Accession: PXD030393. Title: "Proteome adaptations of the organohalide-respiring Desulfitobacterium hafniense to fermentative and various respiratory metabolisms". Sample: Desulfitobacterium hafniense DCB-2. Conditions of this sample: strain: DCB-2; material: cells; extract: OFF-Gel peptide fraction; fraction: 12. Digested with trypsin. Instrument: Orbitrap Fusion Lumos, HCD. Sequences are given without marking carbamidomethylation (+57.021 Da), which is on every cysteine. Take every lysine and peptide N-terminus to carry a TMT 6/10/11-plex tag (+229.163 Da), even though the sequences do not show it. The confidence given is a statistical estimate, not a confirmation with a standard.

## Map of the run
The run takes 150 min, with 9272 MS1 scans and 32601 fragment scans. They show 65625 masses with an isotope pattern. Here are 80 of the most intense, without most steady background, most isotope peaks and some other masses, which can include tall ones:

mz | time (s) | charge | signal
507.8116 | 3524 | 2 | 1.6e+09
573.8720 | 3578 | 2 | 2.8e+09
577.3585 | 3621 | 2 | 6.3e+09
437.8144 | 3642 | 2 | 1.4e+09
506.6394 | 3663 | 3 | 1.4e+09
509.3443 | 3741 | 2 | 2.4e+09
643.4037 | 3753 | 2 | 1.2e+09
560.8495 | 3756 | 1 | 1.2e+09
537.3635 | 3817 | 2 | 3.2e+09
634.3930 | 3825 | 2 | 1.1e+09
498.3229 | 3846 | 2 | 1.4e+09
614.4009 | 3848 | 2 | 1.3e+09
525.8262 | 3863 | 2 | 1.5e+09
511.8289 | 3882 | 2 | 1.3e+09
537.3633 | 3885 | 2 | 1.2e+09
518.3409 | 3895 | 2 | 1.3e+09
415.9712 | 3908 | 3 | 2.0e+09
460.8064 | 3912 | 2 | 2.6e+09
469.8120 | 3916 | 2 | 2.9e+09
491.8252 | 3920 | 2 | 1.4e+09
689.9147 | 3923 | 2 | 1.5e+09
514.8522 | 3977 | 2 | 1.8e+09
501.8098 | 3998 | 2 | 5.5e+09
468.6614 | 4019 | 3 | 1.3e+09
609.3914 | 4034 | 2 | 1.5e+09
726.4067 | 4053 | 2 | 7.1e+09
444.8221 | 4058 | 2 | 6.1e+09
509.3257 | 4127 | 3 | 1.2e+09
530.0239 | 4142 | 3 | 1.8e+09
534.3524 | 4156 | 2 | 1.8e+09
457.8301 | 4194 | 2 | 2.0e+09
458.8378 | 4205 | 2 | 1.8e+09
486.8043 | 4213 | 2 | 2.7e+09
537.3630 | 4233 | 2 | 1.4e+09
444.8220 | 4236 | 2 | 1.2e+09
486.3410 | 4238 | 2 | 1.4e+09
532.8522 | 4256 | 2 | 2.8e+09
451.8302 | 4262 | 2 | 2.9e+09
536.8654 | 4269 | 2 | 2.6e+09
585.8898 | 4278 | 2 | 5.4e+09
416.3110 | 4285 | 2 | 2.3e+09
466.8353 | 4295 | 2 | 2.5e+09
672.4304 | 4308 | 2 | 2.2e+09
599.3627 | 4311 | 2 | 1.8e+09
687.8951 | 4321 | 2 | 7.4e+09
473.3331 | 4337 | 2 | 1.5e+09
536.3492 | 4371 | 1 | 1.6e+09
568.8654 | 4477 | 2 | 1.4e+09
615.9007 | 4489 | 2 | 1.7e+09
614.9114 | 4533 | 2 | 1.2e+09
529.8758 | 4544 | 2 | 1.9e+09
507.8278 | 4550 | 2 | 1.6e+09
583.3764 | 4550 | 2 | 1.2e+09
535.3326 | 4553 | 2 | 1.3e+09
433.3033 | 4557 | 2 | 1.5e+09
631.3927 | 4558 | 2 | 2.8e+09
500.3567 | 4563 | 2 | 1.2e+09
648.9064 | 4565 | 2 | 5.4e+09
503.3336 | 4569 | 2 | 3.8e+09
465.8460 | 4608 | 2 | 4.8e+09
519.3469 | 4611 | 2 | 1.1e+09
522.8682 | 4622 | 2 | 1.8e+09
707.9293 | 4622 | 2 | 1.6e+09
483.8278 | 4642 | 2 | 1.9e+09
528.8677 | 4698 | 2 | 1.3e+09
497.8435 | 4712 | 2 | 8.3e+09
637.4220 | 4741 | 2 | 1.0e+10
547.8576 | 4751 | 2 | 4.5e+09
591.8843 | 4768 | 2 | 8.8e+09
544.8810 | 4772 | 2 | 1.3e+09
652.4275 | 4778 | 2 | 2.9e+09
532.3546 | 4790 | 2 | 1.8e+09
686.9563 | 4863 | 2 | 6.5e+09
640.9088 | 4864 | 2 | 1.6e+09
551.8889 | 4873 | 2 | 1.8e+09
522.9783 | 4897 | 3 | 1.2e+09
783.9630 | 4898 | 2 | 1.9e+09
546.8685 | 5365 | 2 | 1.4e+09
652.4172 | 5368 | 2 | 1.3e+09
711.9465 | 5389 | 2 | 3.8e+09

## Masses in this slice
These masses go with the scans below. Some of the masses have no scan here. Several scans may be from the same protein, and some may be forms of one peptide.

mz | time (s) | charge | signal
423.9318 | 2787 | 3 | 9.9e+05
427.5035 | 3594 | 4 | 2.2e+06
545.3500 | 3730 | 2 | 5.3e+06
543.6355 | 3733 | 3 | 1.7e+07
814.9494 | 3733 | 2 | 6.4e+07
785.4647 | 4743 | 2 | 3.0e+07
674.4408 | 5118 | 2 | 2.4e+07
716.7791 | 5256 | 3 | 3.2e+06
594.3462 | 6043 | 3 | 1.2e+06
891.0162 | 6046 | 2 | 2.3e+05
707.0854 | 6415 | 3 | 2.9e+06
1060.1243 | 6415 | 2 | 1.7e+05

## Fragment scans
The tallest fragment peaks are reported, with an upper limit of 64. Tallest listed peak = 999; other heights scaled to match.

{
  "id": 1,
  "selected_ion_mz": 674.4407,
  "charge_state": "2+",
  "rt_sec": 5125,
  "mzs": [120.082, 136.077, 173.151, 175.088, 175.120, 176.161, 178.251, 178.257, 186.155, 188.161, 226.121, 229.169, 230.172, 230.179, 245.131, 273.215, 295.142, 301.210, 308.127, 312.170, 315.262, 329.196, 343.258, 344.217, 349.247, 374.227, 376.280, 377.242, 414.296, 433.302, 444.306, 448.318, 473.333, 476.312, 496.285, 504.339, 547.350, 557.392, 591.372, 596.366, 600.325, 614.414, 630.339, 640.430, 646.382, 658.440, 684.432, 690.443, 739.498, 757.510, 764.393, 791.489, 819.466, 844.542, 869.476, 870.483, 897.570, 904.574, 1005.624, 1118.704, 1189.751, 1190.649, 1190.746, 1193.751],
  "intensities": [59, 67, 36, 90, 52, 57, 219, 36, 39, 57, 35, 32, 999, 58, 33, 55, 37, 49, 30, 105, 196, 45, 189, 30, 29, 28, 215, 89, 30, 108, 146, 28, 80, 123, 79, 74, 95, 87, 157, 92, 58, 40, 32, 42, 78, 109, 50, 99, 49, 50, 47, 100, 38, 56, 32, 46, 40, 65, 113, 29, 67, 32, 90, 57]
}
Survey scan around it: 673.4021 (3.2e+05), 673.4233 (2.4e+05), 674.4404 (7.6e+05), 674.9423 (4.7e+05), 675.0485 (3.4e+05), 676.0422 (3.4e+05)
Ranking:
* ITLTVSAGK, high
Ions assigned: 376.280 = y(1), 433.302 = y(2), 504.339 = y(3), 591.372 = y(4), 690.443 = y(5), 791.489 = y(6), 904.574 = y(7), 1005.624 = y(8), 343.258 = b(1), 444.306 = b(2), 557.392 = b(3), 658.440 = b(4), 757.510 = b(5), 844.542 = b(6), 640.430 = b(4)-18, 739.498 = b(5)-18, 897.570 = b(7)-18, 315.262 = a(1), 230.172 = whole tag

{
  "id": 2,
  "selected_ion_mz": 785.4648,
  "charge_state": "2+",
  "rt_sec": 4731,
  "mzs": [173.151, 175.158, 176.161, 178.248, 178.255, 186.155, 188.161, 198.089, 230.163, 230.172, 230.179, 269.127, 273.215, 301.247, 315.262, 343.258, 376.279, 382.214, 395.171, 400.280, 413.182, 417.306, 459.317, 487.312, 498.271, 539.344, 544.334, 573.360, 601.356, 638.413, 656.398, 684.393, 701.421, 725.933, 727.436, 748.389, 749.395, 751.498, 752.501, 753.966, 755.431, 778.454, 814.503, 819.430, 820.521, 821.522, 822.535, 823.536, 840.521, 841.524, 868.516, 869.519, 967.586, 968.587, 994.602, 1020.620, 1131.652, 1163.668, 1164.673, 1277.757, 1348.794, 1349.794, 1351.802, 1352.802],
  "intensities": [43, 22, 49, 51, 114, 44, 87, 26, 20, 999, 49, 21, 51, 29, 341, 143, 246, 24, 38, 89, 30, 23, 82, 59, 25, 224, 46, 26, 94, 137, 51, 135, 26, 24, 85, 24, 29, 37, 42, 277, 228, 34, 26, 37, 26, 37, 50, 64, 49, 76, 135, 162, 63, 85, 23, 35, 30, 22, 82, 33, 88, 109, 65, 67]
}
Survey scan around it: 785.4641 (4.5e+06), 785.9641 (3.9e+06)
Ranking:
* IGSGGM(+15.99)AIVYK, high
Ions assigned: 376.279 = y(1), 539.344 = y(2), 638.413 = y(3), 751.498 = y(4), 822.535 = y(5), 343.258 = b(1), 400.280 = b(2), 487.312 = b(3), 544.334 = b(4), 601.356 = b(5), 748.389 = b(6), 819.430 = b(7), 1163.668 = y(10)-64, 684.393 = b(6)-64, 755.431 = b(7)-64, 868.516 = b(8)-64, 967.586 = b(9)-64, 315.262 = a(1), 459.317 = a(3), 573.360 = a(5), 230.172 = whole tag

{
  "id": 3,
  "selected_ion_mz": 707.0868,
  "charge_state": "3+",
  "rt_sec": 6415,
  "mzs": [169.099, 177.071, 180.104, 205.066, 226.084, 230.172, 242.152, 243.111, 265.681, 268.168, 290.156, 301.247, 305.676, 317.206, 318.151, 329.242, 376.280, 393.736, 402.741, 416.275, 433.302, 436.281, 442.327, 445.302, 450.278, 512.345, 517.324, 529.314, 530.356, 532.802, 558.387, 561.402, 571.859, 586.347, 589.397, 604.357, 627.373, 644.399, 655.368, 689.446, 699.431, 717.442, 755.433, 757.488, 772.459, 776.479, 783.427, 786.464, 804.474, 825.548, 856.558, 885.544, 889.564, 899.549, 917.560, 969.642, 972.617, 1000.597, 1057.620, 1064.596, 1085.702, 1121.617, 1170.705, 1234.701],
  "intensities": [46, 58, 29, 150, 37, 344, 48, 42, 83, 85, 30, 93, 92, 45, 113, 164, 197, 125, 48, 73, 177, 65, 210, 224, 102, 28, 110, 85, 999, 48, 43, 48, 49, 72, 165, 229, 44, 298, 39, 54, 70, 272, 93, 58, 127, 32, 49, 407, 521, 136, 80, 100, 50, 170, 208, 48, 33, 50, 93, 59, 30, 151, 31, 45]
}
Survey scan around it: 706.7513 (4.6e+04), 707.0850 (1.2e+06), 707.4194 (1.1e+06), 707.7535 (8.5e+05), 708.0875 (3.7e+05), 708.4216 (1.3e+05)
Ranking:
* SVTSLSIM(+15.99)GLLQNPGK, high
Ions assigned: 376.280 = y(1), 433.302 = y(2), 530.356 = y(3), 265.681 = y(3)^2, 644.399 = y(4), 772.459 = y(5), 885.544 = y(6), 317.206 = b(1), 416.275 = b(2), 517.324 = b(3), 604.357 = b(4), 717.442 = b(5), 804.474 = b(6), 917.560 = b(7), 1064.596 = b(8), 1121.617 = b(9), 1234.701 = b(10), 512.345 = y(3)-18, 627.373 = y(4)-17, 755.433 = y(5)-17, 586.347 = b(4)-18, 699.431 = b(5)-18, 786.464 = b(6)-18, 899.549 = b(7)-18, 1000.597 = b(8)-64, 1057.620 = b(9)-64, 1170.705 = b(10)-64, 689.446 = a(5), 776.479 = a(6), 889.564 = a(7), 177.071 = int M(+15.99)G-28, 205.066 = int M(+15.99)G, 242.152 = int LQ, 243.111 = int QN, 318.151 = int IM(+15.99)G, 230.172 = whole tag

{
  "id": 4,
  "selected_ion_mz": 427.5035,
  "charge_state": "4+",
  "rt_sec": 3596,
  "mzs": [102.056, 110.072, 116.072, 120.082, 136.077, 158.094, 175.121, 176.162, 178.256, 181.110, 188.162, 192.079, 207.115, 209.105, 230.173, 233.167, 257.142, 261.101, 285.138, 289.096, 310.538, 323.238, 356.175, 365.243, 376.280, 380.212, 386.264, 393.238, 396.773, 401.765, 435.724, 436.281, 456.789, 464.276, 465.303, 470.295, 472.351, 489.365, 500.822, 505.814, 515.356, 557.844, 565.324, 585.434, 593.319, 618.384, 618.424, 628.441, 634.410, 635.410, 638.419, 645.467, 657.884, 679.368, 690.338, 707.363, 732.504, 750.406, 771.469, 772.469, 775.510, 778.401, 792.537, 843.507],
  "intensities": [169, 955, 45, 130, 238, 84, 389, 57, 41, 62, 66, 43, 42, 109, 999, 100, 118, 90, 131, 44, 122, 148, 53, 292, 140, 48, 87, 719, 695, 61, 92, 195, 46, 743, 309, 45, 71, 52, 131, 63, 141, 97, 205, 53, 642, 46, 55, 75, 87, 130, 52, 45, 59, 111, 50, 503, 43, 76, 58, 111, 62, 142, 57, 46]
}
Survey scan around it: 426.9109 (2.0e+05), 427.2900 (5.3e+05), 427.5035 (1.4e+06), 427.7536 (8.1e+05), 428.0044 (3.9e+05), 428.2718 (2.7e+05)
Ranking:
* YAENAHFIKR, high
Ions assigned: 175.121 = y(1), 645.467 = y(3), 323.238 = y(3)^2, 792.537 = y(4), 396.773 = y(4)^2, 465.303 = y(5)^2, 310.538 = y(5)^3, 500.822 = y(6)^2, 557.844 = y(7)^2, 657.884 = y(9)^2, 393.238 = b(1), 464.276 = b(2), 593.319 = b(3), 707.363 = b(4), 778.401 = b(5), 158.094 = y(1)-17, 515.356 = y(2)-17, 628.441 = y(3)-17, 775.510 = y(4)-17, 456.789 = y(5)-17^2, 690.338 = b(4)-17, 365.243 = a(1), 436.281 = a(2), 565.324 = a(3), 679.368 = a(4), 750.406 = a(5), 181.110 = int AH-28, 209.105 = int AH, 257.142 = int HF-28, 285.138 = int HF, 356.175 = int AHF, 618.424 = int FIK, 102.056 = E immonium, 110.072 = H immonium, 120.082 = F immonium, 136.077 = Y immonium, 230.173 = whole tag

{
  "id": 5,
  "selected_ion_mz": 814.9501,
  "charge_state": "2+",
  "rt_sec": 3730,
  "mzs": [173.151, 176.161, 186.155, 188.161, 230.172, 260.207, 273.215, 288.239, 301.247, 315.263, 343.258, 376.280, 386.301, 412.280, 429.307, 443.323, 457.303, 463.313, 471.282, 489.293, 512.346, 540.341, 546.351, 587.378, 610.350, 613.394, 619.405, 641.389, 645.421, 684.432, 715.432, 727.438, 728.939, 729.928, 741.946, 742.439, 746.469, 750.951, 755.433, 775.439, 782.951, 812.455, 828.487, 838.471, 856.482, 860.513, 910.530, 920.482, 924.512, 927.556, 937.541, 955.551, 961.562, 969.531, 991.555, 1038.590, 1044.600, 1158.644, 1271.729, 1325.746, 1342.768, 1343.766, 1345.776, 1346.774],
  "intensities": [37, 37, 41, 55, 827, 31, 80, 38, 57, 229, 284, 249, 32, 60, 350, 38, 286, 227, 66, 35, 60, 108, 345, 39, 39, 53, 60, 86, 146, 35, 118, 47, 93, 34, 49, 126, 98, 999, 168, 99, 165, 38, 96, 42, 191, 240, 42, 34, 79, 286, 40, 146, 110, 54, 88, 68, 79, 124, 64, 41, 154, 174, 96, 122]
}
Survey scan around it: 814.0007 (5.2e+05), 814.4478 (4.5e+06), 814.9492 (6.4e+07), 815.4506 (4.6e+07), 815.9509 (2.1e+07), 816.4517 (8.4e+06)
Ranking:
* LNM(+15.99)TNTVM(+15.99)SK, high
Ions assigned: 376.280 = y(1), 463.313 = y(2), 610.350 = y(3), 924.512 = y(6), 343.258 = b(1), 457.303 = b(2), 920.482 = b(6), 546.351 = y(3)-64, 645.421 = y(4)-64, 746.469 = y(5)-64, 860.513 = y(6)-64, 961.562 = y(7)-64, 540.341 = b(3)-64, 641.389 = b(4)-64, 755.433 = b(5)-64, 856.482 = b(6)-64, 955.551 = b(7)-64, 315.263 = a(1), 429.307 = a(2), 782.951 = parent-64^2, 230.172 = whole tag

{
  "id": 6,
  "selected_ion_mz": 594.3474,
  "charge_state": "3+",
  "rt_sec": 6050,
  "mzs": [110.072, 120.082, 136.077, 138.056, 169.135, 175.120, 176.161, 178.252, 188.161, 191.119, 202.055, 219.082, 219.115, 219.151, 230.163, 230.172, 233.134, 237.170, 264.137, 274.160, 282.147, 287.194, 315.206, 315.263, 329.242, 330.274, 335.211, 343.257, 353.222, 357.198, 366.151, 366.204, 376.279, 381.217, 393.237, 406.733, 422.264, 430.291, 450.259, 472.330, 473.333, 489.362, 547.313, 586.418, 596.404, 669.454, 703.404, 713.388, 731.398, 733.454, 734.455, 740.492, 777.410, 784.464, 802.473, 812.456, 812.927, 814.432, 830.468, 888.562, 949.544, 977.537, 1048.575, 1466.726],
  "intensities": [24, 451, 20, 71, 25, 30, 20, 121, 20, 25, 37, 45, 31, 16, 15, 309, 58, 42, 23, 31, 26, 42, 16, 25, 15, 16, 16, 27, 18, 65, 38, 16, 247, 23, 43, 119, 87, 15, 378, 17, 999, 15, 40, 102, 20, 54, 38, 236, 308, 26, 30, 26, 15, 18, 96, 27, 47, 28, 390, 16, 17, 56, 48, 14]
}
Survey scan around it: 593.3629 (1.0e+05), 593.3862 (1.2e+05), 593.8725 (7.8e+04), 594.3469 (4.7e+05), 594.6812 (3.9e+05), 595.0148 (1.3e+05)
Ranking:
* GYPPSVFAM(+15.99)LPK, high
Ions assigned: 376.279 = y(1), 473.333 = y(2), 237.170 = y(2)^2, 586.418 = y(3), 733.454 = y(4), 287.194 = b(1), 450.259 = b(2), 547.313 = b(3), 731.398 = b(5), 830.468 = b(6), 977.537 = b(7), 1048.575 = b(8), 669.454 = y(4)-64, 740.492 = y(5)-64, 713.388 = b(5)-18, 812.456 = b(6)-18, 422.264 = a(2), 703.404 = a(5), 802.473 = a(6), 949.544 = a(7), 191.119 = int FA-28, 219.082 = int AM(+15.99), 219.115 = int FA, 264.137 = int PPS-18, 282.147 = int PPS, 366.151 = int FAM(+15.99), 381.217 = int PPSV, 120.082 = F immonium, 136.077 = Y immonium, 230.172 = whole tag

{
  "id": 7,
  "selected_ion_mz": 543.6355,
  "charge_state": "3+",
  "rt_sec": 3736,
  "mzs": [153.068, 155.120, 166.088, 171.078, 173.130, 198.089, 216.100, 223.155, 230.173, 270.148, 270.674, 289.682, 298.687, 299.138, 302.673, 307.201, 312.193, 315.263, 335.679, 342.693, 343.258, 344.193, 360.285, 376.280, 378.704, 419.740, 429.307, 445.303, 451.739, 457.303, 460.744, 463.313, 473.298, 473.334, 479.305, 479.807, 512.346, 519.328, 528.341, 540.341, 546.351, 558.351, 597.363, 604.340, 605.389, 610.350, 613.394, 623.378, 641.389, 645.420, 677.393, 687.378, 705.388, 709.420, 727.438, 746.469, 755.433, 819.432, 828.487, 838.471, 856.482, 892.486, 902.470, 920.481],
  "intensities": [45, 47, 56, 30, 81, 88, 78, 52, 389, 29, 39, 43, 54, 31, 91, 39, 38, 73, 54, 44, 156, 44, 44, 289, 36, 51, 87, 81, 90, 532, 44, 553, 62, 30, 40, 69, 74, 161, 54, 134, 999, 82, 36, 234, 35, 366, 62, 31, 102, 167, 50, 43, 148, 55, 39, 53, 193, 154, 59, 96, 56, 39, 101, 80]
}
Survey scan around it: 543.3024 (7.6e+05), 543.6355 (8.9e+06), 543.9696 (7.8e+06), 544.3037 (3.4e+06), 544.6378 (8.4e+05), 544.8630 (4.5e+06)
Same neutral mass as scan 5, in a different charge state and at about the same time. The peaks in common include that scan's b(1), b(2), b(6), y(1), y(2) and y(3).
Ranking:
* LNM(+15.99)TNTVM(+15.99)SK, high
Ions assigned: 376.280 = y(1), 463.313 = y(2), 610.350 = y(3), 709.420 = y(4), 343.258 = b(1), 457.303 = b(2), 604.340 = b(3), 705.388 = b(4), 819.432 = b(5), 920.481 = b(6), 445.303 = y(2)-18, 223.155 = y(2)-18^2, 546.351 = y(3)-64, 645.420 = y(4)-64, 746.469 = y(5)-64, 540.341 = b(3)-64, 641.389 = b(4)-64, 687.378 = b(4)-18, 755.433 = b(5)-64, 856.482 = b(6)-64, 902.470 = b(6)-18, 315.263 = a(1), 429.307 = a(2), 677.393 = a(4), 892.486 = a(6), 198.089 = int TN-18, 216.100 = int TN, 230.173 = whole tag

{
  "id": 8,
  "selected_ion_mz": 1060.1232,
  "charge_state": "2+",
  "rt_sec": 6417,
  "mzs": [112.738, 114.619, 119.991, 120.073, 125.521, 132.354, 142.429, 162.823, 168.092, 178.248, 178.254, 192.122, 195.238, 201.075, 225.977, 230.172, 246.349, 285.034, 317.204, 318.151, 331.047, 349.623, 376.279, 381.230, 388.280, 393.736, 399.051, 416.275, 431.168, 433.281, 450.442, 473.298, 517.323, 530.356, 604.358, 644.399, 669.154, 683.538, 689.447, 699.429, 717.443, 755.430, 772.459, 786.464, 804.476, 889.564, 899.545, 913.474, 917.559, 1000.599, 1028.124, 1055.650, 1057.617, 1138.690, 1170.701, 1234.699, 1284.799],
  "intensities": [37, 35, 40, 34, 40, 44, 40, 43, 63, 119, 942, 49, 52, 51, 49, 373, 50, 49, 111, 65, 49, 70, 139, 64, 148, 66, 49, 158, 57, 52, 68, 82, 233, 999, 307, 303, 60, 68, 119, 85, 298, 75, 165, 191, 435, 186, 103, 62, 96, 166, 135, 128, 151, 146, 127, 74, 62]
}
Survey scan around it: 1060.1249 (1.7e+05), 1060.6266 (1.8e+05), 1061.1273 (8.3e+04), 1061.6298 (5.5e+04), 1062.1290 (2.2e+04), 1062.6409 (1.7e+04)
Same neutral mass as scan 3, at another charge and at about the same time. Shared peaks include scan 3's b(5), b(6), b(7), b(10), y(1), y(3), y(4) and y(5).
Ranking:
* SVTSLSIM(+15.99)GLLQNPGK, high
Ions assigned: 376.279 = y(1), 530.356 = y(3), 644.399 = y(4), 772.459 = y(5), 1055.650 = y(8), 317.204 = b(1), 416.275 = b(2), 517.323 = b(3), 604.358 = b(4), 717.443 = b(5), 804.476 = b(6), 917.559 = b(7), 1234.699 = b(10), 755.430 = y(5)-17, 1138.690 = y(9)-64, 699.429 = b(5)-18, 786.464 = b(6)-18, 899.545 = b(7)-18, 1000.599 = b(8)-64, 1057.617 = b(9)-64, 1170.701 = b(10)-64, 388.280 = a(2), 689.447 = a(5), 889.564 = a(7), 1028.124 = parent-64^2, 318.151 = int IM(+15.99)G, 230.172 = whole tag

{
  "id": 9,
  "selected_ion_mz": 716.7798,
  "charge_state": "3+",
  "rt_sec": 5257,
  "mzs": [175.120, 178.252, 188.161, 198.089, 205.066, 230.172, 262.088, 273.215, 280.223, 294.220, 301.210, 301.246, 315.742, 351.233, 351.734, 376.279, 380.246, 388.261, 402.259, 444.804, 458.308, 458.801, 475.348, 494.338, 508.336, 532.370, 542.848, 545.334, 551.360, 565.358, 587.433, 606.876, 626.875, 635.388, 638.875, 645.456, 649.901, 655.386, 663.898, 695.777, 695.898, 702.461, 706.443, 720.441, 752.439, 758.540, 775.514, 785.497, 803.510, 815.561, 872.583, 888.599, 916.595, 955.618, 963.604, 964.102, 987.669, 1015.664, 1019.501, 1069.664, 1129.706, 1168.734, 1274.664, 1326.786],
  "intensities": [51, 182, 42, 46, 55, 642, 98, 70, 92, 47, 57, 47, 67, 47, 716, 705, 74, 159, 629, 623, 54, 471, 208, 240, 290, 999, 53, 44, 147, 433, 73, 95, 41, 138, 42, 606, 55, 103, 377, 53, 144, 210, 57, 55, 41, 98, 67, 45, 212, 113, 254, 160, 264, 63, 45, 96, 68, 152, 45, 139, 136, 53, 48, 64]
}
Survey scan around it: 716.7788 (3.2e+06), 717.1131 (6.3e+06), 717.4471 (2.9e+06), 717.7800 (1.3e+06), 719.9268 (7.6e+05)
Ranking:
* KDTIVNM(+15.99)GGLLGVK, high
Ions assigned: 376.279 = y(1), 475.348 = y(2), 532.370 = y(3), 645.456 = y(4), 758.540 = y(5), 815.561 = y(6), 872.583 = y(7), 587.433 = b(1), 294.220 = b(1)^2, 702.461 = b(2), 351.734 = b(2)^2, 803.510 = b(3), 402.259 = b(3)^2, 916.595 = b(4), 458.801 = b(4)^2, 1015.664 = b(5), 508.336 = b(5)^2, 1129.706 = b(6), 565.358 = b(6)^2, 638.875 = b(7)^2, 695.898 = b(9)^2, 752.439 = b(10)^2, 955.618 = y(8)-64, 1069.664 = y(9)-64, 1168.734 = y(10)-64, 785.497 = b(3)-18, 1326.786 = b(9)-64, 775.514 = a(3), 888.599 = a(4), 987.669 = a(5), 205.066 = int M(+15.99)G, 262.088 = int NM(+15.99), 230.172 = whole tag

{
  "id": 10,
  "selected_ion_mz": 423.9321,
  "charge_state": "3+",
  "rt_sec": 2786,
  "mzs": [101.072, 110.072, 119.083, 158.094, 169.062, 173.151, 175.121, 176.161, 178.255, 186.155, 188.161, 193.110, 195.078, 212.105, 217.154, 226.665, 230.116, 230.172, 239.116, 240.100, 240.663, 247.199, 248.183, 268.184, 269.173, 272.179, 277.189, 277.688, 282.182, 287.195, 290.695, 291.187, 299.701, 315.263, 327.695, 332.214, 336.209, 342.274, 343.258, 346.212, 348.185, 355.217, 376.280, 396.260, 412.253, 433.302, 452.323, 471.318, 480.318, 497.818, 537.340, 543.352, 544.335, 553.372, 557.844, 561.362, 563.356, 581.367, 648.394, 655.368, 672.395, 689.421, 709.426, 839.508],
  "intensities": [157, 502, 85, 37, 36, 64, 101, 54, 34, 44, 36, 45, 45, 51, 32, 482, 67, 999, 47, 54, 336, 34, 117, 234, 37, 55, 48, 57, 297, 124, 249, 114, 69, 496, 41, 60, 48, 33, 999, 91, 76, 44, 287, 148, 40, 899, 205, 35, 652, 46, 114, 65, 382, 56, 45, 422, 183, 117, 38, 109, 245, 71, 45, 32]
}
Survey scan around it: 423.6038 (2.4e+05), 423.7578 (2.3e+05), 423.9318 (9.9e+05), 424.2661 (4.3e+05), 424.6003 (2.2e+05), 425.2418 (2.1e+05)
Ranking:
* IHTQQGK, high
Ions assigned: 376.280 = y(1), 433.302 = y(2), 217.154 = y(2)^2, 561.362 = y(3), 689.421 = y(4), 343.258 = b(1), 480.318 = b(2), 240.663 = b(2)^2, 581.367 = b(3), 291.187 = b(3)^2, 709.426 = b(4), 355.217 = b(4)^2, 543.352 = y(3)-18, 544.335 = y(3)-17, 672.395 = y(4)-17, 563.356 = b(3)-18, 282.182 = b(3)-18^2, 346.212 = b(4)-18^2, 315.263 = a(1), 452.323 = a(2), 553.372 = a(3), 212.105 = int TQ-18, 230.116 = int TQ, 239.116 = int HT, 101.072 = Q immonium, 110.072 = H immonium, 230.172 = whole tag

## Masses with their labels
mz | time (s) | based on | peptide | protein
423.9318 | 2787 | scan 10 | IHTQQGK | Peptidase C14, ICE, catalytic subunit p20, active site (B8FTR3)
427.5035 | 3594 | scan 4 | YAENAHFIKR | tnaA
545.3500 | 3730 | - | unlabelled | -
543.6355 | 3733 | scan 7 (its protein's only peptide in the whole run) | LNM(+15.99)TNTVM(+15.99)SK | glnS (rests on one peptide)
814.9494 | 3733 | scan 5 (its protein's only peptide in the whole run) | LNM(+15.99)TNTVM(+15.99)SK | glnS (rests on one peptide)
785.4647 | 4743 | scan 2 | IGSGGM(+15.99)AIVYK | non-specific serine/threonine protein kinase (B8FS72)
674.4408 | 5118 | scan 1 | ITLTVSAGK | non-specific serine/threonine protein kinase (B8FS72)
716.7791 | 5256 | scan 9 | KDTIVNM(+15.99)GGLLGVK | tnaA
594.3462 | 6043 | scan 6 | GYPPSVFAM(+15.99)LPK | Peptidase C14, ICE, catalytic subunit p20, active site (B8FTR3)
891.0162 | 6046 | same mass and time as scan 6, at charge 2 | GYPPSVFAM(+15.99)LPK | Peptidase C14, ICE, catalytic subunit p20, active site (B8FTR3)
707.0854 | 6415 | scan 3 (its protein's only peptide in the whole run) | SVTSLSIM(+15.99)GLLQNPGK | Oligopeptide/dipeptide ABC transporter, ATPase subunit (B8G200) (rests on one peptide)
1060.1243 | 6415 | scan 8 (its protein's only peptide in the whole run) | SVTSLSIM(+15.99)GLLQNPGK | Oligopeptide/dipeptide ABC transporter, ATPase subunit (B8G200) (rests on one peptide)

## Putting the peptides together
- Scans 1 and 2: 2 peptides of non-specific serine/threonine protein kinase (Dhaf_3844, B8FS72). These scans cover residues 15-25 and 480-488 of its 579 residues.
- Scans 4 and 9: 2 peptides of Tryptophanase (tnaA, Q24Q61). These scans cover residues 225-234 and 264-277 of its 467 residues.
- Scans 6 and 10: 2 peptides of Peptidase C14, ICE, catalytic subunit p20, active site (Dhaf_4147, B8FTR3). These scans cover residues 46-52 and 277-288 of its 433 residues.